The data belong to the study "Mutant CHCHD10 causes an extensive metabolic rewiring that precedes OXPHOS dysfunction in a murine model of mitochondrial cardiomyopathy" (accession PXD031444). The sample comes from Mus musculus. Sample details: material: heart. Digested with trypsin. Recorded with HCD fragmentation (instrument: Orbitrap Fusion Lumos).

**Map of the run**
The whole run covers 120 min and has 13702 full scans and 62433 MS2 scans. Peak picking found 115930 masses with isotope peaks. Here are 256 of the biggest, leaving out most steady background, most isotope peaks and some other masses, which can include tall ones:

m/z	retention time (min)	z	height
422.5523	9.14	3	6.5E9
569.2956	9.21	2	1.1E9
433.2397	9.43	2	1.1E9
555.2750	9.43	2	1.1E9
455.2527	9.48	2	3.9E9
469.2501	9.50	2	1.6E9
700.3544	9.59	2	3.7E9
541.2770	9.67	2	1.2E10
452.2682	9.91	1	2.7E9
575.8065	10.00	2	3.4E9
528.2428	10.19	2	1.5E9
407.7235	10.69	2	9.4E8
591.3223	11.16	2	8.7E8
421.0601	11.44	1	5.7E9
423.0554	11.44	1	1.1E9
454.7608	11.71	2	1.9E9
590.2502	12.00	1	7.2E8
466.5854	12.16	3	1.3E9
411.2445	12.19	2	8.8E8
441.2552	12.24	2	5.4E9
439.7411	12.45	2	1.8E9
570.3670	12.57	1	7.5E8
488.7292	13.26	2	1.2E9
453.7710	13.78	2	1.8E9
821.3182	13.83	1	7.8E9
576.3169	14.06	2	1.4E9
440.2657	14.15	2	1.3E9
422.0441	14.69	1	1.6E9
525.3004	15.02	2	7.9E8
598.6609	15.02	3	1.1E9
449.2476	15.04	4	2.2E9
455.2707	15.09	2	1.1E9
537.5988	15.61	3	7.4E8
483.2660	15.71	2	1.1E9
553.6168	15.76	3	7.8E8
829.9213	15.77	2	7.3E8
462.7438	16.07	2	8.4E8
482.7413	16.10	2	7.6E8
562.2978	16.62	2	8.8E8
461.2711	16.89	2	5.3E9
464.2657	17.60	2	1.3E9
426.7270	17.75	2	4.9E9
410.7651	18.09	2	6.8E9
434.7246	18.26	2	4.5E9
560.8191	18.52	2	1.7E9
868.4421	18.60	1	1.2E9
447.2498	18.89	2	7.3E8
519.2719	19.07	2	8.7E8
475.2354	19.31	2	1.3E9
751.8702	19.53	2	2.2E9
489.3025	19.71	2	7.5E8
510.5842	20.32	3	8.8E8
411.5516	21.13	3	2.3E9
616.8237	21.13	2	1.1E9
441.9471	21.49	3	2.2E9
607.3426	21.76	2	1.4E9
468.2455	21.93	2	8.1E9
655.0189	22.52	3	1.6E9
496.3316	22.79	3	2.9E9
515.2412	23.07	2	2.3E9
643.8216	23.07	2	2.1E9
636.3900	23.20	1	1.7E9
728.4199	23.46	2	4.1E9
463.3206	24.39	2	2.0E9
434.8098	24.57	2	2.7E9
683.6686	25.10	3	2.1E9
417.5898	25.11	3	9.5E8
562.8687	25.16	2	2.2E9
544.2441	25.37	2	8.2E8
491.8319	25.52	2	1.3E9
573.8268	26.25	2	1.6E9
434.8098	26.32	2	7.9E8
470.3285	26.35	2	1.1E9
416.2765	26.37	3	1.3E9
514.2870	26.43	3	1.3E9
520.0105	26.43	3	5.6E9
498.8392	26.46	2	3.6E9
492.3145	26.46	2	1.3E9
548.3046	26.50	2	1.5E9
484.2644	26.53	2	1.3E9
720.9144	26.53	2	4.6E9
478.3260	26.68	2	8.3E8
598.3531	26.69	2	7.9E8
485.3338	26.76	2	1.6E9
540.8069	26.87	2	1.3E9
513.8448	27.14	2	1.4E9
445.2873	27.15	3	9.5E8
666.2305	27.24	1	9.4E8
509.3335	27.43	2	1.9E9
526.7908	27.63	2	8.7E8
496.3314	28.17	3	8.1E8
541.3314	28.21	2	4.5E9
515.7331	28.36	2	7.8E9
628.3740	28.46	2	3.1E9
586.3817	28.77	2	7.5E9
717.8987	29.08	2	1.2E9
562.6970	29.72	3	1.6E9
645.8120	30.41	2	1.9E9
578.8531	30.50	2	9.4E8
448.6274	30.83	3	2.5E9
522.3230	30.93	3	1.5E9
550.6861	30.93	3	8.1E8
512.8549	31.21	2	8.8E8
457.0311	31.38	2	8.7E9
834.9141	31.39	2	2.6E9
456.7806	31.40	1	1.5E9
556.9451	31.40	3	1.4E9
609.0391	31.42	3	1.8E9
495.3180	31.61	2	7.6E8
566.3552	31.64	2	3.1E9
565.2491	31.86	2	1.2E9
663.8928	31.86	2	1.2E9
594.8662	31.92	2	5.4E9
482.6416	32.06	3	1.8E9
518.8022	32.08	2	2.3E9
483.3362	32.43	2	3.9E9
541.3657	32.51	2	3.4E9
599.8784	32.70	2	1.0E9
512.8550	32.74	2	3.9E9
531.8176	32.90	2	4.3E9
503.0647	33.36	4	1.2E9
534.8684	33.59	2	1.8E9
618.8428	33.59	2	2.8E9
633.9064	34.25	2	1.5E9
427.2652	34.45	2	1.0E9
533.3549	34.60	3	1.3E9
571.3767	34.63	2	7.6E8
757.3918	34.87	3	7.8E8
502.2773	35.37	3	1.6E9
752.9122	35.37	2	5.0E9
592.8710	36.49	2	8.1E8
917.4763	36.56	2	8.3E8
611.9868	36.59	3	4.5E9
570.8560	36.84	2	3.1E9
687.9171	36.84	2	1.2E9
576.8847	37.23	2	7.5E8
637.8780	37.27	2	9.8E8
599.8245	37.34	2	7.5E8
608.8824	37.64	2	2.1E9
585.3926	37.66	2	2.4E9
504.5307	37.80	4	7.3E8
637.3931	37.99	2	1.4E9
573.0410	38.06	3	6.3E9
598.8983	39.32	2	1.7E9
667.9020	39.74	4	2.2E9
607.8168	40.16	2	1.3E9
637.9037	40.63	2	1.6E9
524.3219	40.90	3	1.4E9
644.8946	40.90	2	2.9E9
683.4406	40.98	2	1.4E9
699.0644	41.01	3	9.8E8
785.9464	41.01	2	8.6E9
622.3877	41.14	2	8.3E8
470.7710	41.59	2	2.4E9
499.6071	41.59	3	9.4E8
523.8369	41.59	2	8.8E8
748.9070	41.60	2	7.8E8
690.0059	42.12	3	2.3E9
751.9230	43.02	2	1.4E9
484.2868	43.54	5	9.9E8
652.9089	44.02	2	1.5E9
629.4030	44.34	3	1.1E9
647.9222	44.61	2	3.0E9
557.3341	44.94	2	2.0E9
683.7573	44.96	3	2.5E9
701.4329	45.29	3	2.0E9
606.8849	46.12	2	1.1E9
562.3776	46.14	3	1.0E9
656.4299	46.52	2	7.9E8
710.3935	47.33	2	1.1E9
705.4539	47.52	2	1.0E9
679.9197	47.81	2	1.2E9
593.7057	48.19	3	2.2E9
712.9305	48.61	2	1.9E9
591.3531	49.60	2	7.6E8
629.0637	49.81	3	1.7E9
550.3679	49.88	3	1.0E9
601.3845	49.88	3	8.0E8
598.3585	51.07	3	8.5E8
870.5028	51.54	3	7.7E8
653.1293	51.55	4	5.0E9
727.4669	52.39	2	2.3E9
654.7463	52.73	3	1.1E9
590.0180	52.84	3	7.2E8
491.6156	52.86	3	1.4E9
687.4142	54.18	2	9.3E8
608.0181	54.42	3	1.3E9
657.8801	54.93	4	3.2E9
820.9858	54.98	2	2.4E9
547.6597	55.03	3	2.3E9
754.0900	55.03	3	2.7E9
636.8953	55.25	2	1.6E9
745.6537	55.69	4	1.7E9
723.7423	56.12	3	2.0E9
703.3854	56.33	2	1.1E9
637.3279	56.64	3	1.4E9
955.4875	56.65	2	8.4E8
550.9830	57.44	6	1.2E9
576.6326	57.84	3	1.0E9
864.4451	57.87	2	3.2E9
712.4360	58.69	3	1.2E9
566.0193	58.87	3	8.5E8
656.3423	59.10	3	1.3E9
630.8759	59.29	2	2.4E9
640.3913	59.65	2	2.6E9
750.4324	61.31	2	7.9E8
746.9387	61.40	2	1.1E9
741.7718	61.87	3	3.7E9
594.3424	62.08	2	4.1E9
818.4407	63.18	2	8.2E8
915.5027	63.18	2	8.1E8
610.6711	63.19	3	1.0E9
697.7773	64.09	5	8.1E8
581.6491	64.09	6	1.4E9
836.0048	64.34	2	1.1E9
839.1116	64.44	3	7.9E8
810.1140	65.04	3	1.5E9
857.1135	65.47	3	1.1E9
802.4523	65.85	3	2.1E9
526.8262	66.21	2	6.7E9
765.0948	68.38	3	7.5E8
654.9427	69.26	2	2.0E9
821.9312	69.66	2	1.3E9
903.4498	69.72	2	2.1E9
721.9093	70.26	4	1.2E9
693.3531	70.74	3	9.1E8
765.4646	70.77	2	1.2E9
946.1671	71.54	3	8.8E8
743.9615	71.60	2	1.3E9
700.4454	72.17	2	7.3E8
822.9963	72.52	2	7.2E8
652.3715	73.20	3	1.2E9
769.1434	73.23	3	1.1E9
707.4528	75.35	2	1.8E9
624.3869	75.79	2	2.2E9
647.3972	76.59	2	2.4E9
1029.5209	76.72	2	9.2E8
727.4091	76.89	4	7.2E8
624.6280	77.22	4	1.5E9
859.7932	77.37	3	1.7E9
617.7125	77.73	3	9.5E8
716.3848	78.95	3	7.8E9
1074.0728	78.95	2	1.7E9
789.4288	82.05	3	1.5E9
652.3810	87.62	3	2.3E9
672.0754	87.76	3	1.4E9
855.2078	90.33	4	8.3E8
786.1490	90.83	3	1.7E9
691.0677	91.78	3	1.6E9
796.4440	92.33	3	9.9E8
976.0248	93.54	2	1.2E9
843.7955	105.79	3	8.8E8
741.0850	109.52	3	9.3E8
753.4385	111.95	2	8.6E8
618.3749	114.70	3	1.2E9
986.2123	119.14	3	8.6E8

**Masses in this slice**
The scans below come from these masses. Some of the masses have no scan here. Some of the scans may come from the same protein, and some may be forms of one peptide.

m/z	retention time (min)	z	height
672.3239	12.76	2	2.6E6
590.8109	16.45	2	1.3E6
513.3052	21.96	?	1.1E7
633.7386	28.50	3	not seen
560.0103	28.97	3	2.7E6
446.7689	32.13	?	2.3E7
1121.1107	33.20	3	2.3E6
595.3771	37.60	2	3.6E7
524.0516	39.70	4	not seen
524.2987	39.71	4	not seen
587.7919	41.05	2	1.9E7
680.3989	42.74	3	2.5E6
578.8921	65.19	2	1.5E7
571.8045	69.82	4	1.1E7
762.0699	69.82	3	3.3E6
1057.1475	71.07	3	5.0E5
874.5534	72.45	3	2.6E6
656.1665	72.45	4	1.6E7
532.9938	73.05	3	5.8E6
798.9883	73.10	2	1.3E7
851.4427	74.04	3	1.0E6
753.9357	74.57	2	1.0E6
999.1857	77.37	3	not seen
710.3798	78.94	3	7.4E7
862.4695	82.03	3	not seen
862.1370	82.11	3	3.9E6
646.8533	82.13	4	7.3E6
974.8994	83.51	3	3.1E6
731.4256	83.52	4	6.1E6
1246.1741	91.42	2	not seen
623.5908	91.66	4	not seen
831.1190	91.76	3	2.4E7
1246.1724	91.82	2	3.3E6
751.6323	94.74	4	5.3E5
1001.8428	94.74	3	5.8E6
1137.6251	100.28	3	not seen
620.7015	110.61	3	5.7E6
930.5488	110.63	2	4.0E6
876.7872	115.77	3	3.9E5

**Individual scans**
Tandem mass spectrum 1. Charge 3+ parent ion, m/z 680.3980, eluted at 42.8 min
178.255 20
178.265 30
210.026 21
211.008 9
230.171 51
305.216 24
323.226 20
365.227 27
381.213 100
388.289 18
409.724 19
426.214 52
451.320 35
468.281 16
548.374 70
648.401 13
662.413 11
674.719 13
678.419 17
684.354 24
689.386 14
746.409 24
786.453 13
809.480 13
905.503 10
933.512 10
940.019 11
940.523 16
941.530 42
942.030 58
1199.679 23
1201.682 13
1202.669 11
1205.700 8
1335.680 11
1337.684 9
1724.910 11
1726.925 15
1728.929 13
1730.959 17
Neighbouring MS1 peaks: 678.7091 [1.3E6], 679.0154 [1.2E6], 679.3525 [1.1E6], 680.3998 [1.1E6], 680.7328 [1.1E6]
Labelled peaks: 305.216 (intact tag); 451.320 (y1); 468.281 (b1); 548.374 (y2); 662.413 (y3); 674.719 (parent-NH3^3+); 678.419 (y6^2+); 684.354 (b3); 689.386 (b6^2+); 746.409 (b7^2+); 786.453 (y8^2+); 809.480 (y4)
Top hit: [TMTpro]-YTDNK[TMTpro]FNPK[TMTpro] (prob. 0.99)
Source protein: Ras-related protein Rab-27B (Rab27b, Q99P58)

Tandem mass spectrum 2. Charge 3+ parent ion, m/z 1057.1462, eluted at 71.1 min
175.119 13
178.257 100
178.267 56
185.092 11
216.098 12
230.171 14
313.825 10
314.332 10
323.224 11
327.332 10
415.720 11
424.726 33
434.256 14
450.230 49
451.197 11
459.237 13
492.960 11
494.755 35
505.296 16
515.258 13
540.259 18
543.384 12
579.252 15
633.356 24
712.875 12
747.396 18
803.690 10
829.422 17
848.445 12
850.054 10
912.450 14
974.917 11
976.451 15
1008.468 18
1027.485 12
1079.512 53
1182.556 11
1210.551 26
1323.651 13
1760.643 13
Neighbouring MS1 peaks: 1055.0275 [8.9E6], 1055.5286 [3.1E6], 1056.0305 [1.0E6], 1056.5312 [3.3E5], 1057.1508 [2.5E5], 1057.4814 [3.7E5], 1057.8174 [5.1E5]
Labelled peaks: 175.119 (y1); 434.256 (b1); 451.197 (y3); 505.296 (b2); 515.258 (y4-CH4SO); 579.252 (y4); 633.356 (b3); 747.396 (b4); 829.422 (y7-CH4SO); 848.445 (b5); 976.451 (y8-CH4SO); 1008.468 (b6); 1079.512 (b7); 1182.556 (a8); 1210.551 (b8); 1323.651 (b9)
Top hit: [TMTpro]-EAQNTC[Carbamidomethyl]AMLTTFNEVDM[Oxidation]SNIQEM[Oxidation]R (prob. 0.99)
Source protein: Dihydrolipoyllysine-residue succinyltransferase component of 2-oxoglutarate dehydrogenase complex, mitochondrial (Dlst, Q9D2G2)

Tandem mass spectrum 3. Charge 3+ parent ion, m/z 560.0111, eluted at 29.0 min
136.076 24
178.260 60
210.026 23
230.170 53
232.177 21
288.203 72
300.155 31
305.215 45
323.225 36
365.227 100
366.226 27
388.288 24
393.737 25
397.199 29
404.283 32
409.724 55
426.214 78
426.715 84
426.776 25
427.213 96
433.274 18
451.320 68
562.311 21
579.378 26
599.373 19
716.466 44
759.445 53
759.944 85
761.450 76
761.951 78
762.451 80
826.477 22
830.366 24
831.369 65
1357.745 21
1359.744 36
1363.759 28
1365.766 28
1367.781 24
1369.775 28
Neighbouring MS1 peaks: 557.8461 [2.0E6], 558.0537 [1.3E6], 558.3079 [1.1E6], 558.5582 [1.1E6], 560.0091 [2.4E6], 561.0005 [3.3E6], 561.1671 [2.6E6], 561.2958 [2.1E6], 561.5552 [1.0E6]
Labelled peaks: no assignments
Top hit: no confident match

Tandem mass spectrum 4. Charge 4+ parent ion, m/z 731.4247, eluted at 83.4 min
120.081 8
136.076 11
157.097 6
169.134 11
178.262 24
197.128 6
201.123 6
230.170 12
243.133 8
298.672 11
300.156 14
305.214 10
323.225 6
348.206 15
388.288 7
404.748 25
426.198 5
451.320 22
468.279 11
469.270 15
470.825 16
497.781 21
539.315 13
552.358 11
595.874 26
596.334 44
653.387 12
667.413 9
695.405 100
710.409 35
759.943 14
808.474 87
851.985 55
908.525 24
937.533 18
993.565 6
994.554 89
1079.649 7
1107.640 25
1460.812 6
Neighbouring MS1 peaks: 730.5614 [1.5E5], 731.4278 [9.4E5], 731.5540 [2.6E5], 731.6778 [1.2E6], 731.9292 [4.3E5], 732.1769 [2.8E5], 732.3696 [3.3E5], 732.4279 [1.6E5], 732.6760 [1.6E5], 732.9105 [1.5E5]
Labelled peaks: 136.076 (Y immonium); 169.134 (internal-PV-CO); 197.128 (internal-PV); 201.123 (internal-IS); 243.133 (internal-IE); 300.156 (internal-IEG); 305.214 (intact tag); 426.198 (internal-PVND); 451.320 (y1); 468.279 (b1); 470.825 (y3^2+); 539.315 (y9^3+); 552.358 (y4^2+); 595.874 (y5^2+); 596.334 (b2); 653.387 (y6^2+); 667.413 (a3); 695.405 (b3); 710.409 (y7^2+); 759.943 (y8^2+); 851.985 (y10^2+); 908.525 (y11^2+); 937.533 (b5); 994.554 (b6); 1079.649 (a7); 1107.640 (b7)
Top hit: [TMTpro]-YQVIEGIISPVNDSYGK[TMTpro]K[TMTpro] (prob. 0.99)
Source protein: Nicotinamide/nicotinic acid mononucleotide adenylyltransferase 3 (Nmnat3, Q99JR6)

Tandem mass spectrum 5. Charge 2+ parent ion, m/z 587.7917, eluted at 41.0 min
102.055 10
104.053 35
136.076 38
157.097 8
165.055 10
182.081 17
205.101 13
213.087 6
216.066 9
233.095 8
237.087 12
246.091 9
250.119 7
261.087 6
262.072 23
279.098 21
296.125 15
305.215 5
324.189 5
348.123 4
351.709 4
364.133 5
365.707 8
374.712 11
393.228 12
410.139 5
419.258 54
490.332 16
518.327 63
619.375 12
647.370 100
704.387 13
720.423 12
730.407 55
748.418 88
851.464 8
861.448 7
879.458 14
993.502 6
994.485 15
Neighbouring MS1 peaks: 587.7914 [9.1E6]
Labelled peaks: 102.055 (E immonium); 104.053 (M immonium); 136.076 (Y immonium); 182.081 (y1); 205.101 (internal-TM-CO); 233.095 (internal-TM); 246.091 (internal-MN); 279.098 (y2-NH3); 296.125 (y2); 305.215 (intact tag); 410.139 (y3-NH3); 419.258 (b1); 490.332 (a2); 518.327 (b2); 619.375 (a3); 647.370 (b3); 720.423 (a4); 730.407 (b4-H2O); 748.418 (b4); 851.464 (a5); 861.448 (b5-H2O); 879.458 (b5); 993.502 (b6)
Top hit: [TMTpro]-NVETMNY (prob. 0.99)
Source protein: Dihydrolipoyllysine-residue succinyltransferase component of 2-oxoglutarate dehydrogenase complex, mitochondrial (Dlst, Q9D2G2)

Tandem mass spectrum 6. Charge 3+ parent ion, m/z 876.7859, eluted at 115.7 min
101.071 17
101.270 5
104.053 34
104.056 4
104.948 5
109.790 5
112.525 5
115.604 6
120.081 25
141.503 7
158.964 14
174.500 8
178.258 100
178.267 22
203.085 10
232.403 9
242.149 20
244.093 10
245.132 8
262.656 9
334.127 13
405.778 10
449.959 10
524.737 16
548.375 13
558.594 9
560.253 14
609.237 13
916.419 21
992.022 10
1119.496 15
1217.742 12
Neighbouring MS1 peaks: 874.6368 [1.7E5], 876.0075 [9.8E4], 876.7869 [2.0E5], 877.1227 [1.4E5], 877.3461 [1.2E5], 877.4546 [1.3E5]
Labelled peaks: no assignments
Top hit: no confident match

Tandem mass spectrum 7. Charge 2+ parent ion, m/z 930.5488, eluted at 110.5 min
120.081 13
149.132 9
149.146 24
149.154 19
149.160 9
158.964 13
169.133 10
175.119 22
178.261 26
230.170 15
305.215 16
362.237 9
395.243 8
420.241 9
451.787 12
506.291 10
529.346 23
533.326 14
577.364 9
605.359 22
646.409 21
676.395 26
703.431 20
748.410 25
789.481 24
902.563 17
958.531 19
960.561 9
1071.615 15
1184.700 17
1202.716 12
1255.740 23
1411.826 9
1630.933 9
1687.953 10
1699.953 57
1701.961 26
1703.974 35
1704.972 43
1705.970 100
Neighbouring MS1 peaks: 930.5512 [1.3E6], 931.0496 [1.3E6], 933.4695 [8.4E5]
Labelled peaks: 175.119 (y1); 305.215 (intact tag); 362.237 (b1); 506.291 (b3); 529.346 (y4); 577.364 (a4); 605.359 (b4); 676.395 (b5); 789.481 (b6); 902.563 (b7); 958.531 (y8); 1071.615 (y9); 1184.700 (y10); 1202.716 (b10); 1255.740 (y11); 1411.826 (y13)
Top hit: [TMTpro]-GSGVALLSNVEQLLR (prob. 0.99)
Source protein: Trimeric intracellular cation channel type A (Tmem38a, Q3TMP8)

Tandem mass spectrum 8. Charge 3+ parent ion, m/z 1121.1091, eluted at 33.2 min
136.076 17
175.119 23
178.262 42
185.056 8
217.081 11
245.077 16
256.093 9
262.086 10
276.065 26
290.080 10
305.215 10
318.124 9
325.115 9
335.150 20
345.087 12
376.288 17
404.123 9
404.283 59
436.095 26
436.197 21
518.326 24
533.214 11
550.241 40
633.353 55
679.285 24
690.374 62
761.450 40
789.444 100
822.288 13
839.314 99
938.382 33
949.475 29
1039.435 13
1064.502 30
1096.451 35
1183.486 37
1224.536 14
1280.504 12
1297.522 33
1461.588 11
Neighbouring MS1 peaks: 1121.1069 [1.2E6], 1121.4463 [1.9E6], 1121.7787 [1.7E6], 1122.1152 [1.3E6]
Labelled peaks: 136.076 (Y immonium); 175.119 (y1); 217.081 (internal-TD); 245.077 (internal-DE); 262.086 (internal-TC[Carbamidomethyl]); 276.065 (internal-C[Carbamidomethyl]D); 290.080 (internal-C[Carbamidomethyl]E); 305.215 (intact tag); 318.124 (y2-NH3); 335.150 (y2); 376.288 (a1); 404.123 (internal-C[Carbamidomethyl]EN); 404.283 (b1); 436.095 (internal-C[Carbamidomethyl]DC[Carbamidomethyl]); 436.197 (y3); 518.326 (b2); 533.214 (y4-NH3); 550.241 (y4); 633.353 (b3); 679.285 (y5); 690.374 (b4); 761.450 (a5); 789.444 (b5); 822.288 (y6-NH3); 839.314 (y6); 938.382 (y7); 949.475 (b6); 1039.435 (y8); 1064.502 (b7); 1096.451 (y9); 1183.486 (y10); 1224.536 (b8); 1280.504 (y11-NH3); 1297.522 (y11)
Top hit: [TMTpro]-VNDGVC[Carbamidomethyl]DC[Carbamidomethyl]C[Carbamidomethyl]DGTDEYNSGTVC[Carbamidomethyl]ENTC[Carbamidomethyl]R (prob. 0.99)
Source protein: Glucosidase 2 subunit beta (Prkcsh, O08795)

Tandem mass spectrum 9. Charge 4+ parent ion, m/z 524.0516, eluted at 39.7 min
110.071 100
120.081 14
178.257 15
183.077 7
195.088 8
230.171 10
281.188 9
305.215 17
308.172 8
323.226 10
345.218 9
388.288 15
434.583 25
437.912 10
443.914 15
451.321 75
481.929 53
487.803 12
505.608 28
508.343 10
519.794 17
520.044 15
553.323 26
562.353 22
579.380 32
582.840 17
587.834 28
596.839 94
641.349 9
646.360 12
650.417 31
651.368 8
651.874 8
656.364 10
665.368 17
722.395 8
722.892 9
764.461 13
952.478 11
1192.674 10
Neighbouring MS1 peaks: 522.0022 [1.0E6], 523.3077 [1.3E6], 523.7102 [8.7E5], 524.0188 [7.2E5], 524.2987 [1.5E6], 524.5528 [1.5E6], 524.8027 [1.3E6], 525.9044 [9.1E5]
Labelled peaks: 110.071 (H immonium); 305.215 (intact tag); 345.218 (b3^2+); 443.914 (b9^3+); 451.321 (y1); 481.929 (b10^3+); 487.803 (b6^2+); 505.608 (b11^3+); 519.794 (parent-NH3^4+); 520.044 (parent-NH3^4+ iso1); 553.323 (b7^2+); 562.353 (y2-NH3); 579.380 (y2); 587.834 (b8-H2O^2+); 596.839 (b8^2+); 650.417 (y3); 656.364 (b9-H2O^2+); 665.368 (b9^2+); 722.395 (b10^2+); 722.892 (b10^2+ iso1); 764.461 (y4); 1192.674 (b8)
Top hit: [TMTpro]-LRDALTMSHNAQK[TMTpro] (prob. 0.99)
Source protein: Transmembrane protein 177 (Tmem177, Q8BPE4)

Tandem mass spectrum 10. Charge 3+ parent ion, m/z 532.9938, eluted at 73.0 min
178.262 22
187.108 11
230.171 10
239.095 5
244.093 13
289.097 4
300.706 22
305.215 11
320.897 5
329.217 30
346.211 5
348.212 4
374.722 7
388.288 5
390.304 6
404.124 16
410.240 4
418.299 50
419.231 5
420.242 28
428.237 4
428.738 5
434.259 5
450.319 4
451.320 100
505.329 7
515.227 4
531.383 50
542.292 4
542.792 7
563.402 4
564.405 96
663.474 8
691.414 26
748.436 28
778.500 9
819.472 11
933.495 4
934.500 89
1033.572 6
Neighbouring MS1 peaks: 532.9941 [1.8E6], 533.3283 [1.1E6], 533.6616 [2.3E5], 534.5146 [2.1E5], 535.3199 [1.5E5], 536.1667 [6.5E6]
Labelled peaks: 244.093 (internal-GAD); 289.097 (internal-C[Carbamidomethyl]GA); 305.215 (intact tag); 390.304 (a1); 404.124 (internal-C[Carbamidomethyl]GAD); 418.299 (b1); 451.320 (y1); 531.383 (b2); 564.405 (y2); 663.474 (y3); 691.414 (b3); 748.436 (b4); 778.500 (y4); 819.472 (b5); 934.500 (b6); 1033.572 (b7)
Top hit: [TMTpro]-LLC[Carbamidomethyl]GADVLK[TMTpro] (prob. 0.99)
Source protein: Nicotinamide/nicotinic acid mononucleotide adenylyltransferase 3 (Nmnat3, Q99JR6)

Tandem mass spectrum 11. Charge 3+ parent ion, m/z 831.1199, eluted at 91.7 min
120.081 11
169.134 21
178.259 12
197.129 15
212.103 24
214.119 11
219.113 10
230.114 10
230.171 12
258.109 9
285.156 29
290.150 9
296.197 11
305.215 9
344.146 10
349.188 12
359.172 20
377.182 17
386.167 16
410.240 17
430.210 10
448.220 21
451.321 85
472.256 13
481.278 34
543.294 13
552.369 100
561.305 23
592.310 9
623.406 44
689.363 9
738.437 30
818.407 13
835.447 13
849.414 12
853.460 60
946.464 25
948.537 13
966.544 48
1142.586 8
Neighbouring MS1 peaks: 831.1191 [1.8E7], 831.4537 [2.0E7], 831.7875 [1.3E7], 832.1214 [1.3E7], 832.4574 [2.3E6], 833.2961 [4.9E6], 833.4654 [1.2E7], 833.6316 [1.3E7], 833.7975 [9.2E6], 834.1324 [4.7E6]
Labelled peaks: 120.081 (F immonium); 169.134 (internal-PV-CO); 197.129 (internal-PV); 212.103 (b3-H2O); 214.119 (internal-VN); 219.113 (internal-AF); 230.114 (b3); 258.109 (internal-QE); 285.156 (internal-VNA); 290.150 (internal-AFA); 296.197 (internal-PVV); 305.215 (intact tag); 344.146 (internal-IDD); 349.188 (a4); 359.172 (b4-H2O); 377.182 (b4); 386.167 (internal-QEQ); 410.240 (internal-PVVN); 430.210 (b5-H2O); 448.220 (b5); 451.321 (y1); 481.278 (internal-PVVNA); 543.294 (b6-H2O); 552.369 (y2); 561.305 (b6); 623.406 (y3); 689.363 (b7); 738.437 (y4); 818.407 (b8); 835.447 (y5-H2O); 853.460 (y5); 946.464 (b9); 948.537 (y6-H2O); 966.544 (y6); 1142.586 (b11)
Top hit: ASAFALQEQPVVNAVIDDATK[TMTpro] (prob. 0.99)
Source protein: Dihydrolipoyllysine-residue succinyltransferase component of 2-oxoglutarate dehydrogenase complex, mitochondrial (Dlst, Q9D2G2)

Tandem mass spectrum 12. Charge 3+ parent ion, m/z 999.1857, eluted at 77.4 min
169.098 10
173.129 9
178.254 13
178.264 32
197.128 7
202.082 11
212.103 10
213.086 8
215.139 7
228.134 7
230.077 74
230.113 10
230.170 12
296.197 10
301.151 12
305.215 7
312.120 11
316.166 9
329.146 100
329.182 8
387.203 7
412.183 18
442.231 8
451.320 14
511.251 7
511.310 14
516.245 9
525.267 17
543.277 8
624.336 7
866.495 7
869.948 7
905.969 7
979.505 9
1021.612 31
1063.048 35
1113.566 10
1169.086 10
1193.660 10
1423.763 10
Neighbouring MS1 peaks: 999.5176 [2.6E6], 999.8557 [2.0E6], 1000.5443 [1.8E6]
Labelled peaks: 169.098 (internal-PA); 197.128 (internal-IT-H2O); 202.082 (a2); 212.103 (internal-QT-H2O); 215.139 (internal-IT); 228.134 (internal-VQ); 230.077 (b2); 230.113 (internal-QT); 301.151 (a3); 305.215 (intact tag); 312.120 (b3-NH3); 316.166 (internal-PAF); 329.146 (b3); 329.182 (internal-TVQ); 387.203 (internal-PAFA); 442.231 (b4); 451.320 (y1); 511.310 (y5^2+); 516.245 (internal-PAFAE); 525.267 (b5-H2O); 543.277 (b5); 624.336 (b6-H2O); 869.948 (y12^2+); 1021.612 (y5); 1063.048 (y16^2+); 1113.566 (y17^2+); 1169.086 (y18-NH3^2+); 1193.660 (y7); 1423.763 (y9)
Top hit: NDVITVQTPAFAESVTEGDVRWEK[TMTpro] (prob. 0.90)
Source protein: Dihydrolipoyllysine-residue succinyltransferase component of 2-oxoglutarate dehydrogenase complex, mitochondrial (Dlst, Q9D2G2)

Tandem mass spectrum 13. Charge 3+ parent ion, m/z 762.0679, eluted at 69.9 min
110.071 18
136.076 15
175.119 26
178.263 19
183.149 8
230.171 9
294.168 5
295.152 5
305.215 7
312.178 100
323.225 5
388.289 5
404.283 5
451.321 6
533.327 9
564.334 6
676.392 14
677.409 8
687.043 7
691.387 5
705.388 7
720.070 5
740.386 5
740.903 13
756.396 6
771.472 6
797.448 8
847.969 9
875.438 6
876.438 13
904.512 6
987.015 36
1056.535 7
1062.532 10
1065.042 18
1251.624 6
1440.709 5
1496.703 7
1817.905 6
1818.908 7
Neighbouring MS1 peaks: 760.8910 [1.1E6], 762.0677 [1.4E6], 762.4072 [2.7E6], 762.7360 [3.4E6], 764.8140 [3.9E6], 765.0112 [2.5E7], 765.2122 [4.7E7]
Labelled peaks: 110.071 (H immonium); 136.076 (Y immonium); 175.119 (y1); 294.168 (y2-H2O); 295.152 (y2-NH3); 305.215 (intact tag); 312.178 (y2); 404.283 (b1); 533.327 (b2); 705.388 (b9^2+); 740.903 (b10^2+); 756.396 (parent-NH3^3+); 771.472 (b4-NH3); 797.448 (b11^2+); 847.969 (b12^2+); 875.438 (y7); 876.438 (y14^2+); 987.015 (b14^2+); 1496.703 (y12)
Top hit: [TMTpro]-VEVRPMMYVALTYDHR (prob. 0.99)
Source protein: Dihydrolipoyllysine-residue succinyltransferase component of 2-oxoglutarate dehydrogenase complex, mitochondrial (Dlst, Q9D2G2)

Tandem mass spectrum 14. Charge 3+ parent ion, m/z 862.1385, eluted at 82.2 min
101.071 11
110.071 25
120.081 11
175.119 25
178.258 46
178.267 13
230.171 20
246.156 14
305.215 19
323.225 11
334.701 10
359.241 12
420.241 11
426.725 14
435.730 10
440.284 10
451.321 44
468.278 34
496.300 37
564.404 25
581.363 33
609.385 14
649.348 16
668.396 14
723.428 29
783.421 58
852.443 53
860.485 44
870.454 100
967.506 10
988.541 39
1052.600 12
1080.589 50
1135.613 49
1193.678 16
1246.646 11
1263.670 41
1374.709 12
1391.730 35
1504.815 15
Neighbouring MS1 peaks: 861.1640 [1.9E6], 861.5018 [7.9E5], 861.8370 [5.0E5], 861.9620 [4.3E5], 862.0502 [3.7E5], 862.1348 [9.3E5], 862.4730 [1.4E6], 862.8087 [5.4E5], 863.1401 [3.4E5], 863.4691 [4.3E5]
Labelled peaks: 101.071 (Q immonium); 110.071 (H immonium); 120.081 (F immonium); 175.119 (y1); 246.156 (y2); 305.215 (intact tag); 359.241 (y3); 440.284 (a1); 468.278 (b1); 496.300 (y4); 581.363 (b2); 609.385 (y5); 668.396 (b3); 723.428 (y6); 783.421 (b4); 852.443 (b5-H2O); 860.485 (y7); 870.454 (b5); 967.506 (b6); 988.541 (y8); 1052.600 (a7); 1080.589 (b7); 1135.613 (y9); 1193.678 (b8); 1246.646 (y10-NH3); 1263.670 (y10); 1374.709 (y11-NH3); 1391.730 (y11); 1504.815 (y12)
Top hit: [TMTpro]-YISDSPILQQFQHNIHLAR (prob. 0.99)
Source protein: Nicotinamide/nicotinic acid mononucleotide adenylyltransferase 3 (Nmnat3, Q99JR6)

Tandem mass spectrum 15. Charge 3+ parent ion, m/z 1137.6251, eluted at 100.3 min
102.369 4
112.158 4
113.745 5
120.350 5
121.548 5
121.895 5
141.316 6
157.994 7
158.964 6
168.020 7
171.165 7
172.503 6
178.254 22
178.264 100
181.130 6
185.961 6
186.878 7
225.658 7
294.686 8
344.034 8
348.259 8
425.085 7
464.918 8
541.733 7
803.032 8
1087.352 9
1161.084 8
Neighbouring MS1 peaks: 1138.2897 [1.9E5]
Labelled peaks: no assignments
Top hit: no reliable match

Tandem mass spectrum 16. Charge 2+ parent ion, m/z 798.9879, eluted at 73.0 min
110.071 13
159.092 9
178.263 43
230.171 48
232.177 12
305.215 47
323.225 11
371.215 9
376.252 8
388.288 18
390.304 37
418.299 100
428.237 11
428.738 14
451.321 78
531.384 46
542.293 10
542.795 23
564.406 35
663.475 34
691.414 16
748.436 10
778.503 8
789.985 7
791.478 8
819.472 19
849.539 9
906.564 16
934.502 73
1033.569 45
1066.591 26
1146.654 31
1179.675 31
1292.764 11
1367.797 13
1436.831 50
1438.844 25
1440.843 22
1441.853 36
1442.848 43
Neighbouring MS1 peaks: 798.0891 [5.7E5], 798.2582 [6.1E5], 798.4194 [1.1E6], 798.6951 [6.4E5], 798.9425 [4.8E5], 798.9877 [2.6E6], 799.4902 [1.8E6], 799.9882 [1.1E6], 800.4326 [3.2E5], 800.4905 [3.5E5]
Same neutral mass as scan 10, in a different charge state and at about the same time. Recurring here: that scan's b4, b5, b6, b7, y1, y2, y3 and y4.
Labelled peaks: 305.215 (intact tag); 390.304 (a1); 418.299 (b1); 451.321 (y1); 531.384 (b2); 564.406 (y2); 663.475 (y3); 691.414 (b3); 748.436 (b4); 778.503 (y4); 789.985 (parent-H2O^2+); 791.478 (a5); 819.472 (b5); 849.539 (y5); 906.564 (y6); 934.502 (b6); 1033.569 (b7); 1066.591 (y7); 1146.654 (b8); 1179.675 (y8)
Top hit: [TMTpro]-LLC[Carbamidomethyl]GADVLK[TMTpro] (prob. 0.99)
Source protein: Nicotinamide/nicotinic acid mononucleotide adenylyltransferase 3 (Nmnat3, Q99JR6)

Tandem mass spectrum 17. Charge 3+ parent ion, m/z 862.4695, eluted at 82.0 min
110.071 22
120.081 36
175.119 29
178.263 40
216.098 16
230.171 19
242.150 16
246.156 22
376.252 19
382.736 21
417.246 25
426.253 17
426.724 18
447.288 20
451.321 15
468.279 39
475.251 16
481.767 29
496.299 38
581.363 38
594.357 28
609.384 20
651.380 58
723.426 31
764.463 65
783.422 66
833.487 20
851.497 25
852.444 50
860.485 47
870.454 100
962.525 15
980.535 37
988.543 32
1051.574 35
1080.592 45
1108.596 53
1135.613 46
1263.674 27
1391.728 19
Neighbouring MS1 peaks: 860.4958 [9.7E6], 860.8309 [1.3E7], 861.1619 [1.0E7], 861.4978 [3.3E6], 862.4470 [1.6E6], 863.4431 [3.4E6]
Labelled peaks: 110.071 (H immonium); 120.081 (F immonium); 175.119 (y1); 242.150 (internal-LQ); 246.156 (y2); 468.279 (b1); 496.299 (y4); 581.363 (b2); 609.384 (y5); 723.426 (y6); 783.422 (b4); 852.444 (b5-H2O); 860.485 (y7); 870.454 (b5); 988.543 (y8); 1080.592 (b7); 1135.613 (y9); 1263.674 (y10); 1391.728 (y11)
Top hit: [TMTpro]-YISDSPILQQFQHNIHLAR isolated at M+1 (prob. 0.85); or anything else (prob. 0.15)
Source protein: Nicotinamide/nicotinic acid mononucleotide adenylyltransferase 3 (Nmnat3, Q99JR6)

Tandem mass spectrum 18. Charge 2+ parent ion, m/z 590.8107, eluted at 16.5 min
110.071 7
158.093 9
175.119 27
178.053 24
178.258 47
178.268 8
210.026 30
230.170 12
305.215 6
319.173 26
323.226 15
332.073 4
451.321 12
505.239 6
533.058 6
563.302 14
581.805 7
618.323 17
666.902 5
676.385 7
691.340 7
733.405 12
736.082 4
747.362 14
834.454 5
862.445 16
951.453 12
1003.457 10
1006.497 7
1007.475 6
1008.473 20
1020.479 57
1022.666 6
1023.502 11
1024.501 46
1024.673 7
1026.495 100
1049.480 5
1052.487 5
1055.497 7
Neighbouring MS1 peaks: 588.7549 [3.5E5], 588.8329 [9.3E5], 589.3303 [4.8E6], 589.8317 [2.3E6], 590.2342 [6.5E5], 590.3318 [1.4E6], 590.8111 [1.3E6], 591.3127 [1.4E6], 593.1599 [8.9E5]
Labelled peaks: 158.093 (y1-NH3); 175.119 (y1); 305.215 (intact tag); 319.173 (y3); 505.239 (y5); 563.302 (b2); 581.805 (parent-H2O^2+); 618.323 (y6); 676.385 (b3); 733.405 (b4); 747.362 (y7); 834.454 (a5); 862.445 (b5); 1006.497 (b7)
Top hit: [TMTpro]-EELGEGSR (prob. 0.99)
Source protein: Trimeric intracellular cation channel type A (Tmem38a, Q3TMP8)

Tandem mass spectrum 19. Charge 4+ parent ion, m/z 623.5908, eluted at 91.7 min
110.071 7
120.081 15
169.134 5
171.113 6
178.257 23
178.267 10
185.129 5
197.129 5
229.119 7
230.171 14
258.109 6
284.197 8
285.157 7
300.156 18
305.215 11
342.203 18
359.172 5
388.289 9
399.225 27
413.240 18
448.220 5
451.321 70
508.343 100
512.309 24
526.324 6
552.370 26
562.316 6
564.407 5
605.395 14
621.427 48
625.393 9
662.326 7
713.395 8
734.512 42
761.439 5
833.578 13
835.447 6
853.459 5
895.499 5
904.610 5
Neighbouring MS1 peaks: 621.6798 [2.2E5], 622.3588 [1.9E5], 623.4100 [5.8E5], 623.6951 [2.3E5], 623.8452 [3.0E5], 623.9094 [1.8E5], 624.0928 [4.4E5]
The same neutral mass as scan 11, at another charge and at about the same time. Shared peaks include that scan's b5, y1, y2 and y5.
Labelled peaks: 120.081 (F immonium); 284.197 (internal-AVI); 285.157 (internal-VNA); 305.215 (intact tag); 359.172 (b4-H2O); 399.225 (internal-AVID); 448.220 (b5); 451.321 (y1); 552.370 (y2); 605.395 (y3-H2O); 835.447 (y5-H2O); 853.459 (y5)
Top hit: ASAFALQEQPVVNAVIDDATK[TMTpro] (prob. 0.60); or anything else (prob. 0.40)
Source protein: Dihydrolipoyllysine-residue succinyltransferase component of 2-oxoglutarate dehydrogenase complex, mitochondrial (Dlst, Q9D2G2), if the peptide is right

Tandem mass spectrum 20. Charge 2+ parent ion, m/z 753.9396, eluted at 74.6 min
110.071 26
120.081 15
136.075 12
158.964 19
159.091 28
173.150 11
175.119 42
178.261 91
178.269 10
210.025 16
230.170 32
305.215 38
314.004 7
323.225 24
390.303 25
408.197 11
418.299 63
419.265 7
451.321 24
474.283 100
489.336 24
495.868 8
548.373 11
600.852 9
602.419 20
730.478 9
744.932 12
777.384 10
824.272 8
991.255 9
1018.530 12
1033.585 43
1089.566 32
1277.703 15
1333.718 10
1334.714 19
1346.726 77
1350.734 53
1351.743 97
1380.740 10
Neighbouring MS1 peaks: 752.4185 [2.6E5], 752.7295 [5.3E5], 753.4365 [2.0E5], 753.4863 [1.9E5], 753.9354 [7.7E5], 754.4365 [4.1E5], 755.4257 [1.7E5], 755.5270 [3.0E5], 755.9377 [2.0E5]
Labelled peaks: 159.091 (W immonium); 175.119 (y1); 305.215 (intact tag); 390.303 (a1); 418.299 (b1); 474.283 (y3); 489.336 (b2); 602.419 (b3); 730.478 (b4); 744.932 (parent-H2O^2+); 777.384 (y6); 1018.530 (y8); 1033.585 (b7); 1089.566 (y9)
Top hit: [TMTpro]-LALQTSDWIR (prob. 0.90)
Source protein: Nicotinamide/nicotinic acid mononucleotide adenylyltransferase 3 (Nmnat3, Q99JR6)

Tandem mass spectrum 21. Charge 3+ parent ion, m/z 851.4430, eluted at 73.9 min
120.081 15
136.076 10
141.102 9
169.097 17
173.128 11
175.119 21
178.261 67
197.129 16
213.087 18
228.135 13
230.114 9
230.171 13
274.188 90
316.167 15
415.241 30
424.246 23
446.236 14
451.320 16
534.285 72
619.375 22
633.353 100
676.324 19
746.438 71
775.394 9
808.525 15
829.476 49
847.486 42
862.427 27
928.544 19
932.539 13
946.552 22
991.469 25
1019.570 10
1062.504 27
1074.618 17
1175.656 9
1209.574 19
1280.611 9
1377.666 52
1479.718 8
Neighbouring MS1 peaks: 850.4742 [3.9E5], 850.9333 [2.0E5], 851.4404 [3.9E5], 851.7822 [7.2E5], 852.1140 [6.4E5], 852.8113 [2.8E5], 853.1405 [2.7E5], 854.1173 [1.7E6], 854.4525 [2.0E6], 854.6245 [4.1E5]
Labelled peaks: 120.081 (F immonium); 141.102 (internal-PA-CO); 169.097 (internal-PA); 175.119 (y1); 228.135 (internal-VQ); 230.114 (internal-QT); 274.188 (y2); 316.167 (internal-PAF); 446.236 (y4); 534.285 (b2); 633.353 (b3); 676.324 (y6); 746.438 (b4); 775.394 (y7); 829.476 (b5-H2O); 847.486 (b5); 862.427 (y8); 928.544 (b6-H2O); 946.552 (b6); 991.469 (y9); 1062.504 (y10); 1074.618 (b7); 1175.656 (b8); 1209.574 (y11); 1280.611 (y12); 1377.666 (y13)
Top hit: [TMTpro]-NDVITVQTPAFAESVTEGDVR (prob. 0.99)
Source protein: Dihydrolipoyllysine-residue succinyltransferase component of 2-oxoglutarate dehydrogenase complex, mitochondrial (Dlst, Q9D2G2)

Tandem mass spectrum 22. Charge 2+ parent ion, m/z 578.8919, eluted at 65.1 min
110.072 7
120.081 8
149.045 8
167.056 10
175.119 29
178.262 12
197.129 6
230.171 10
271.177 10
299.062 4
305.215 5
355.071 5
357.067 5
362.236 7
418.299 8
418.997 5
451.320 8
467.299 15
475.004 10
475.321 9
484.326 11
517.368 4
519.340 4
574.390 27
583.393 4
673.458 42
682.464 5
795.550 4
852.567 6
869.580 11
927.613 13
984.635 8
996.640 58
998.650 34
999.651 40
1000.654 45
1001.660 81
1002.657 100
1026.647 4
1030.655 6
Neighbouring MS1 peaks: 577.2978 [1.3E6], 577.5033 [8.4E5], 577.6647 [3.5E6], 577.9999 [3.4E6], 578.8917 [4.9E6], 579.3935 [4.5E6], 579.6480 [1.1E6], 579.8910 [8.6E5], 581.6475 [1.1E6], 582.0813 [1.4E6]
Labelled peaks: 175.119 (y1); 271.177 (y2-NH3); 305.215 (intact tag); 362.236 (b1); 467.299 (y4-NH3); 475.321 (b2); 484.326 (y4); 574.390 (b3); 583.393 (y5); 673.458 (b4); 682.464 (y6); 795.550 (y7); 869.580 (b6)
Top hit: [TMTpro]-GLVVPVIR (prob. 0.99)
Source protein: Dihydrolipoyllysine-residue succinyltransferase component of 2-oxoglutarate dehydrogenase complex, mitochondrial (Dlst, Q9D2G2)

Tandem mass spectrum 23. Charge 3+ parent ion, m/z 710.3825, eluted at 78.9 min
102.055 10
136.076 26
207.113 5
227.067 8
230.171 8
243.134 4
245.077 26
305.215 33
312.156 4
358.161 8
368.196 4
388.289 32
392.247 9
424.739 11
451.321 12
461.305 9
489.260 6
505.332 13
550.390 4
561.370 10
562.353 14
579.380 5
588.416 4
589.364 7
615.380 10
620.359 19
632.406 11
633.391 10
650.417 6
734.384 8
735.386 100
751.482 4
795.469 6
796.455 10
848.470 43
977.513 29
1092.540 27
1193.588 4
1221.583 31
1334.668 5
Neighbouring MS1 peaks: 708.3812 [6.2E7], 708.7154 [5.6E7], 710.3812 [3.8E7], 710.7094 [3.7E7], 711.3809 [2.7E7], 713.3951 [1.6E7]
Labelled peaks: 102.055 (E immonium); 305.215 (intact tag); 358.161 (internal-EN[Deamidated]L); 451.321 (y1); 562.353 (y2-H2O); 620.359 (b3); 735.386 (b4); 848.470 (b5)
Top hit: [TMTpro]-VSEN[Deamidated]LQELPSM[Oxidation]EK[TMTpro] (prob. 0.50); or anything else (prob. 0.50)
Source protein: CASP8-associated protein 2 (Casp8ap2, Q9WUF3), if the peptide is right

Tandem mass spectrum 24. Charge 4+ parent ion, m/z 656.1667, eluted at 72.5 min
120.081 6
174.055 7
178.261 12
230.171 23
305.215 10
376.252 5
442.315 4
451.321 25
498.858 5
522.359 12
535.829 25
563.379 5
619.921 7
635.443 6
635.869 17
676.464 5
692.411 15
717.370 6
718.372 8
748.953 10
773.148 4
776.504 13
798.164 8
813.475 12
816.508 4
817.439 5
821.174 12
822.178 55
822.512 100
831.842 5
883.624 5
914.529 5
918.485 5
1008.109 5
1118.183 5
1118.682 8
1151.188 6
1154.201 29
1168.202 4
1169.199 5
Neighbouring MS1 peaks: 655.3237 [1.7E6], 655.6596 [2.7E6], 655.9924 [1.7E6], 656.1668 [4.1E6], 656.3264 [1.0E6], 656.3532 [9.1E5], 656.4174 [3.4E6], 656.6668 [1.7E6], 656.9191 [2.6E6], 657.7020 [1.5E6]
Labelled peaks: 120.081 (F immonium); 305.215 (intact tag); 376.252 (b1); 442.315 (y2^2+); 451.321 (y1); 498.858 (y3^2+); 535.829 (b4^2+); 563.379 (y4^2+); 619.921 (y5^2+); 635.869 (b6^2+); 676.464 (y6^2+); 692.411 (b7^2+); 748.953 (b8^2+); 776.504 (y8^2+); 813.475 (b9^2+); 883.624 (y2)
Top hit: [TMTpro]-AK[TMTpro]FDAELLEIK[TMTpro]K[TMTpro] (prob. 0.99)
Source protein: RWD domain-containing protein 1 (Rwdd1, Q9CQK7)

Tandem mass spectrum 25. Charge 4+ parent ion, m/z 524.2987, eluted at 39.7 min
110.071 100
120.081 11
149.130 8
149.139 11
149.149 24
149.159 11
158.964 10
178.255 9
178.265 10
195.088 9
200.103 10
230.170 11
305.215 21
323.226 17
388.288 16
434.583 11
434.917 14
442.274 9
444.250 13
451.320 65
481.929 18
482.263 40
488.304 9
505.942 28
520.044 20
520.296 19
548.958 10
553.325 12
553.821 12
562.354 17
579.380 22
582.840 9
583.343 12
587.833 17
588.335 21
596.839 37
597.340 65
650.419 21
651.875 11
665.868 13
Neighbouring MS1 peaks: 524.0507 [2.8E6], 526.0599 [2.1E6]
Labelled peaks: 110.071 (H immonium); 200.103 (internal-AQ); 305.215 (intact tag); 451.320 (y1); 482.263 (b10^3+); 505.942 (b11^3+); 520.044 (parent-NH3^4+); 520.296 (parent-NH3^4+ iso1); 553.325 (b7^2+); 553.821 (b7^2+ iso1); 562.354 (y2-NH3); 579.380 (y2); 587.833 (b8-H2O^2+); 588.335 (b8-NH3^2+); 596.839 (b8^2+); 650.419 (y3)
Top hit: [TMTpro]-LRDALTMSHN[Deamidated]AQK[TMTpro] (prob. 0.30); or [TMTpro]-LRDALTMSHNAQK[TMTpro] isolated at M+1 (prob. 0.10); or anything else (prob. 0.60)
Source protein: Transmembrane protein 177 (Tmem177, Q8BPE4), if the peptide is right

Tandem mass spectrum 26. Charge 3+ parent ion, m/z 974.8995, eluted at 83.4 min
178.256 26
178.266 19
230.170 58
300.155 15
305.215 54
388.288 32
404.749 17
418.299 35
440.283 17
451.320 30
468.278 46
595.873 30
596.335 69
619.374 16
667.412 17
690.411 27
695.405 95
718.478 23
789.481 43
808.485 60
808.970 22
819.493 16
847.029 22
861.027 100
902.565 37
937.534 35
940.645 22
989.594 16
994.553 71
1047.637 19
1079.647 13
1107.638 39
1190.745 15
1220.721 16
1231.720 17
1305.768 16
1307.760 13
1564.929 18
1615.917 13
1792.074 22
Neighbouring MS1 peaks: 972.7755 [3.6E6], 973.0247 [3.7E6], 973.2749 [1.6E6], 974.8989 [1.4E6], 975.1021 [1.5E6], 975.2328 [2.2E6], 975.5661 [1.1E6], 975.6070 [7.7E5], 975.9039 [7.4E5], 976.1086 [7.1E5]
The same neutral mass as scan 4, in a different charge state and at about the same time. Shared peaks include that scan's b1, b2, b3, b5, b6, b7, y1 and y5^2+.
Labelled peaks: 300.155 (internal-IEG); 305.215 (intact tag); 440.283 (a1); 451.320 (y1); 468.278 (b1); 595.873 (y5^2+); 596.335 (b2); 667.412 (a3); 695.405 (b3); 808.485 (b4); 937.534 (b5); 940.645 (y3); 994.553 (b6); 1079.647 (a7); 1107.638 (b7); 1190.745 (y5); 1220.721 (b8); 1305.768 (y6); 1307.760 (b9); 1615.917 (y9)
Top hit: [TMTpro]-YQVIEGIISPVNDSYGK[TMTpro]K[TMTpro] (prob. 0.99)
Source protein: Nicotinamide/nicotinic acid mononucleotide adenylyltransferase 3 (Nmnat3, Q99JR6)

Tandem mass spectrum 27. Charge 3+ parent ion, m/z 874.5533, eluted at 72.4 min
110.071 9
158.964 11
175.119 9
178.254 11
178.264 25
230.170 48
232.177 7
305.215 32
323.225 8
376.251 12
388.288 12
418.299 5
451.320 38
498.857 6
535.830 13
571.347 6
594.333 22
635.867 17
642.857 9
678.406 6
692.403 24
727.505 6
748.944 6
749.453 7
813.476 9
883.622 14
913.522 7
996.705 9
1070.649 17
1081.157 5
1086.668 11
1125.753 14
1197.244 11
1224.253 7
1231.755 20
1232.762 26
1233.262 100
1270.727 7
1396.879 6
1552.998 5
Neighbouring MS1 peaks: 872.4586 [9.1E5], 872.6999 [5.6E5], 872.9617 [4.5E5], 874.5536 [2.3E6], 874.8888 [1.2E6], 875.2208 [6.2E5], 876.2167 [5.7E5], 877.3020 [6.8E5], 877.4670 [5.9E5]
The same neutral mass as scan 24, in a different charge state and at about the same time. Recurring here: scan 24's b1, b4^2+, b6^2+, b9^2+, y1, y2 and y3^2+.
Labelled peaks: 305.215 (intact tag); 376.251 (b1); 451.320 (y1); 498.857 (y3^2+); 535.830 (b4^2+); 571.347 (b5^2+); 635.867 (b6^2+); 813.476 (b9^2+); 883.622 (y2); 996.705 (y3); 1070.649 (b4); 1125.753 (y4); 1270.727 (b6)
Top hit: [TMTpro]-AK[TMTpro]FDAELLEIK[TMTpro]K[TMTpro] (prob. 0.99)
Source protein: RWD domain-containing protein 1 (Rwdd1, Q9CQK7)

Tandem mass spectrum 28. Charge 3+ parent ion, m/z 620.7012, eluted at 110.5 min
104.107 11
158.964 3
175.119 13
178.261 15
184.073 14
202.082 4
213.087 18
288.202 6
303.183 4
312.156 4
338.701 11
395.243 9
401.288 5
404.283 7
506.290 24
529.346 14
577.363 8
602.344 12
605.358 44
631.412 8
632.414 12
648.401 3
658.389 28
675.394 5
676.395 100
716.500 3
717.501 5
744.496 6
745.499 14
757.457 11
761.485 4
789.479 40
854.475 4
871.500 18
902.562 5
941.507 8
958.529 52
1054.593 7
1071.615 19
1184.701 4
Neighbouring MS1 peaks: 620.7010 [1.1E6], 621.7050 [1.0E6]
The same neutral mass as scan 7, in a different charge state and at about the same time. Shared peaks include that scan's b5, b6, b7, y1, y4, y8, y9 and y10.
Labelled peaks: 175.119 (y1); 184.073 (internal-SN-H2O); 202.082 (internal-SN); 288.202 (y2); 401.288 (y3); 506.290 (b3); 529.346 (y4); 577.363 (a4); 605.358 (b4); 648.401 (a5); 658.389 (y5); 676.395 (b5); 757.457 (y6); 761.485 (a6); 789.479 (b6); 854.475 (y7-NH3); 871.500 (y7); 902.562 (b7); 941.507 (y8-NH3); 958.529 (y8); 1054.593 (y9-NH3); 1071.615 (y9); 1184.701 (y10)
Top hit: [TMTpro]-GSGVALLSNVEQLLR (prob. 0.99)
Source protein: Trimeric intracellular cation channel type A (Tmem38a, Q3TMP8)

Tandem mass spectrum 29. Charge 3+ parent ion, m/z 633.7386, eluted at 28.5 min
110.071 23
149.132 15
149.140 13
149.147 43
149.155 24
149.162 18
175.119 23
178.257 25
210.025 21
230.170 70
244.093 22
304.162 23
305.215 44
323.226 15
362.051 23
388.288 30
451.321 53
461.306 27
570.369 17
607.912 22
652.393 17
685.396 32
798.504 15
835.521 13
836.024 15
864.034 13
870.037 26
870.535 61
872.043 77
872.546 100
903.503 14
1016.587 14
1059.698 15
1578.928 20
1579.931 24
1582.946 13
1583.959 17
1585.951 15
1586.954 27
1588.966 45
Labelled peaks: 110.071 (H immonium); 305.215 (intact tag); 451.321 (y1); 570.369 (b2); 607.912 (y5^2+); 685.396 (b3); 903.503 (b5); 1016.587 (b6)
Top hit: HK[TMTpro]DAFLK[TMTpro]K[TMTpro] (prob. 0.98)
Source protein: Dihydrolipoyllysine-residue succinyltransferase component of 2-oxoglutarate dehydrogenase complex, mitochondrial (Dlst, Q9D2G2)

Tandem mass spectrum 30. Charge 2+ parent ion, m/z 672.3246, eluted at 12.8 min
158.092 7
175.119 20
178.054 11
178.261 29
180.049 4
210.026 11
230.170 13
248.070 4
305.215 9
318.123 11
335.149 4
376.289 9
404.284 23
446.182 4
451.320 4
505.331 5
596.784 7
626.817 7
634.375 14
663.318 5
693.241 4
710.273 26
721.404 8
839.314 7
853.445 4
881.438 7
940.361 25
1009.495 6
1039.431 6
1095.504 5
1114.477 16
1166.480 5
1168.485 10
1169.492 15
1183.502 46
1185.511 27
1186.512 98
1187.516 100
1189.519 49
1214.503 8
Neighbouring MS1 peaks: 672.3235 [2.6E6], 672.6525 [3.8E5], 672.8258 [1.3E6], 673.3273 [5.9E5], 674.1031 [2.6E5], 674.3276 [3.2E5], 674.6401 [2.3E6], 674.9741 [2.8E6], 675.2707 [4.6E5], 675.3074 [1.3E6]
Labelled peaks: 158.092 (y1-NH3); 175.119 (y1); 305.215 (intact tag); 318.123 (y2-NH3); 335.149 (y2); 376.289 (a1); 404.284 (b1); 446.182 (y3-NH3); 505.331 (b2); 634.375 (b3); 663.318 (parent-H2O^2+); 693.241 (y5-NH3); 710.273 (y5); 721.404 (b4); 839.314 (y6); 853.445 (a5); 881.438 (b5); 940.361 (y7); 1009.495 (b6)
Top hit: [TMTpro]-VTESC[Carbamidomethyl]QC[Carbamidomethyl]R (prob. 0.99)
Source protein: Selenoprotein P (Selenop, P70274)

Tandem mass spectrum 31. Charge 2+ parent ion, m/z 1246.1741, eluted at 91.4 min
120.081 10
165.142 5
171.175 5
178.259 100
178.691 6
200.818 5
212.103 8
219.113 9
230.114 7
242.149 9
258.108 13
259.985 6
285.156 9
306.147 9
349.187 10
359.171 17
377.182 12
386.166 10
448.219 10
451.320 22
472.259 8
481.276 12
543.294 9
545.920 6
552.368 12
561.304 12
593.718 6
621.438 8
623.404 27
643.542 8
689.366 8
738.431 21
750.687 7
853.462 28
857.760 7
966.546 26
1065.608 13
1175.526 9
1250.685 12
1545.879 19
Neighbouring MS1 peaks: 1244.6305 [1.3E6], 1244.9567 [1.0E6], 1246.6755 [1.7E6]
Same neutral mass as scan 11, at another charge and at about the same time. The peaks in common include that scan's b6, b7, y1, y2, y3, y4, y5 and y6.
Labelled peaks: 120.081 (F immonium); 212.103 (b3-H2O); 219.113 (internal-AF); 230.114 (b3); 242.149 (internal-LQ); 258.108 (internal-QE); 285.156 (internal-VNA); 306.147 (internal-SAF); 349.187 (a4); 359.171 (b4-H2O); 377.182 (b4); 386.166 (internal-QEQ); 448.219 (b5); 451.320 (y1); 481.276 (internal-PVVNA); 543.294 (b6-H2O); 552.368 (y2); 561.304 (b6); 623.404 (y3); 689.366 (b7); 738.431 (y4); 853.462 (y5); 966.546 (y6); 1065.608 (y7); 1250.685 (y9); 1545.879 (y12)
Top hit: ASAFALQEQPVVNAVIDDATK[TMTpro] (prob. 0.99)
Source protein: Dihydrolipoyllysine-residue succinyltransferase component of 2-oxoglutarate dehydrogenase complex, mitochondrial (Dlst, Q9D2G2)

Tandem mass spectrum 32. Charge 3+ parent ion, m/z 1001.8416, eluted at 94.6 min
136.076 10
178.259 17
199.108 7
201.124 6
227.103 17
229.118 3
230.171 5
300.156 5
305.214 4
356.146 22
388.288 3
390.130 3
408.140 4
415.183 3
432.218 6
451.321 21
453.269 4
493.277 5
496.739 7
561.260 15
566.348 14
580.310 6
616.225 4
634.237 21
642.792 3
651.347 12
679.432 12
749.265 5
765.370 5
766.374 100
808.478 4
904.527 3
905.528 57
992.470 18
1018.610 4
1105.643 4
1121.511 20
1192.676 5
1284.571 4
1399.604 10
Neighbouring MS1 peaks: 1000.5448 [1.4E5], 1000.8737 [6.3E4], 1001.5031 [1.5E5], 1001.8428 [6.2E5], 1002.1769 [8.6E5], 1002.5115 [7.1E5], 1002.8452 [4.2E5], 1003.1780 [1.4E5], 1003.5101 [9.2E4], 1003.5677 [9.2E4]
Labelled peaks: 136.076 (Y immonium); 199.108 (internal-PE-CO); 201.124 (internal-LS); 227.103 (internal-PE); 229.118 (internal-DL); 300.156 (internal-DLA); 305.214 (intact tag); 356.146 (internal-PEE); 390.130 (internal-EYD-H2O); 408.140 (internal-EYD); 415.183 (internal-DLAD); 451.321 (y1); 453.269 (y5^2+); 493.277 (b2); 566.348 (y2); 580.310 (b3); 634.237 (internal-PEEYD); 651.347 (b4); 679.432 (y3); 766.374 (b5); 808.478 (y4); 905.528 (y5); 992.470 (b7); 1018.610 (y6); 1105.643 (y7); 1121.511 (b8); 1192.676 (y8); 1284.571 (b9); 1399.604 (b10)
Top hit: [TMTpro]-GMSADPEEYDLADLSSLPEIDK[TMTpro] (prob. 0.99)
Source protein: NADPH--cytochrome P450 reductase (Por, P37040)

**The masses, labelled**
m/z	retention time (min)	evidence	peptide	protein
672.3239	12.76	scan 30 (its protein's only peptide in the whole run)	[TMTpro]-VTESC[Carbamidomethyl]QC[Carbamidomethyl]R	Selenop (rests on one peptide)
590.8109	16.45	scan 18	[TMTpro]-EELGEGSR	Tmem38a
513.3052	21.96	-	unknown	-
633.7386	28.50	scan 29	HK[TMTpro]DAFLK[TMTpro]K[TMTpro]	Dlst
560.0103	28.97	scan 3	unknown	-
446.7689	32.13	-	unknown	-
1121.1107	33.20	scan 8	[TMTpro]-VNDGVC[Carbamidomethyl]DC[Carbamidomethyl]C[Carbamidomethyl]DGTDEYNSGTVC[Carbamidomethyl]ENTC[Carbamidomethyl]R	Prkcsh
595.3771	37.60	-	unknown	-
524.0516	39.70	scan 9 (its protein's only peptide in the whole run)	[TMTpro]-LRDALTMSHNAQK[TMTpro]	Tmem177 (rests on one peptide)
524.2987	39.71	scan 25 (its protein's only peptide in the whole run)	[TMTpro]-LRDALTMSHN[Deamidated]AQK[TMTpro] (only a guess)	Tmem177, if the peptide is right (rests on one peptide)
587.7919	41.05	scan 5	[TMTpro]-NVETMNY	Dlst
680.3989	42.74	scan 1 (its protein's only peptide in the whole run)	[TMTpro]-YTDNK[TMTpro]FNPK[TMTpro]	Rab27b (rests on one peptide)
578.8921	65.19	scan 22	[TMTpro]-GLVVPVIR	Dlst
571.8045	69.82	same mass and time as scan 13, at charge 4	[TMTpro]-VEVRPMMYVALTYDHR	Dlst
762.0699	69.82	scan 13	[TMTpro]-VEVRPMMYVALTYDHR	Dlst
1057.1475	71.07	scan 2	[TMTpro]-EAQNTC[Carbamidomethyl]AMLTTFNEVDM[Oxidation]SNIQEM[Oxidation]R	Dlst
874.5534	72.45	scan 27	[TMTpro]-AK[TMTpro]FDAELLEIK[TMTpro]K[TMTpro]	Rwdd1
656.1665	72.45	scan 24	[TMTpro]-AK[TMTpro]FDAELLEIK[TMTpro]K[TMTpro]	Rwdd1
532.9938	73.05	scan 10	[TMTpro]-LLC[Carbamidomethyl]GADVLK[TMTpro]	Nmnat3
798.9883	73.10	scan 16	[TMTpro]-LLC[Carbamidomethyl]GADVLK[TMTpro]	Nmnat3
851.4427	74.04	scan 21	[TMTpro]-NDVITVQTPAFAESVTEGDVR	Dlst
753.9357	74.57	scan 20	[TMTpro]-LALQTSDWIR	Nmnat3
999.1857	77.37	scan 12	NDVITVQTPAFAESVTEGDVRWEK[TMTpro]	Dlst
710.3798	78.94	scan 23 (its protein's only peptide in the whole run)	[TMTpro]-VSEN[Deamidated]LQELPSM[Oxidation]EK[TMTpro] (uncertain)	Casp8ap2, if the peptide is right (rests on one peptide)
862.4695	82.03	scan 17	[TMTpro]-YISDSPILQQFQHNIHLAR isolated at M+1	Nmnat3
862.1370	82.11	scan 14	[TMTpro]-YISDSPILQQFQHNIHLAR	Nmnat3
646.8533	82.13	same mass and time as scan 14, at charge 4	[TMTpro]-YISDSPILQQFQHNIHLAR	Nmnat3
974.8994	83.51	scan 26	[TMTpro]-YQVIEGIISPVNDSYGK[TMTpro]K[TMTpro]	Nmnat3
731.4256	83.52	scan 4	[TMTpro]-YQVIEGIISPVNDSYGK[TMTpro]K[TMTpro]	Nmnat3
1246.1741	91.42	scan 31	ASAFALQEQPVVNAVIDDATK[TMTpro]	Dlst
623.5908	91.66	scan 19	ASAFALQEQPVVNAVIDDATK[TMTpro] (uncertain)	Dlst, if the peptide is right
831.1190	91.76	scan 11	ASAFALQEQPVVNAVIDDATK[TMTpro]	Dlst
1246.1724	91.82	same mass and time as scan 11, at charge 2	ASAFALQEQPVVNAVIDDATK[TMTpro]	Dlst
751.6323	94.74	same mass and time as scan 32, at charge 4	[TMTpro]-GMSADPEEYDLADLSSLPEIDK[TMTpro]	Por
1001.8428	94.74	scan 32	[TMTpro]-GMSADPEEYDLADLSSLPEIDK[TMTpro]	Por
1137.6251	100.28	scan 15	unknown	-
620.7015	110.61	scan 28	[TMTpro]-GSGVALLSNVEQLLR	Tmem38a
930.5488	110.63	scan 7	[TMTpro]-GSGVALLSNVEQLLR	Tmem38a
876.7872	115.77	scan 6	unknown	-

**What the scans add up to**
- Scans 2, 5, 11, 12, 13, 21, 22, 29 and 31: 8 peptides of Dihydrolipoyllysine-residue succinyltransferase component of 2-oxoglutarate dehydrogenase complex, mitochondrial (Dlst, Q9D2G2). These scans cover residues 69-92, 241-264, 267-274, 288-308, 327-341 and 411-426 of its 454 residues. Scan 19 may belong here too.
- Scans 4, 10, 14, 16, 17, 20 and 26: 4 peptides of Nicotinamide/nicotinic acid mononucleotide adenylyltransferase 3 (Nmnat3, Q99JR6). These scans cover residues 39-56, 70-79, 131-139 and 174-192 of its 245 residues.
- Scans 7, 18 and 28: 2 peptides of Trimeric intracellular cation channel type A (Tmem38a, Q3TMP8). These scans cover residues 156-170 and 283-290 of its 298 residues.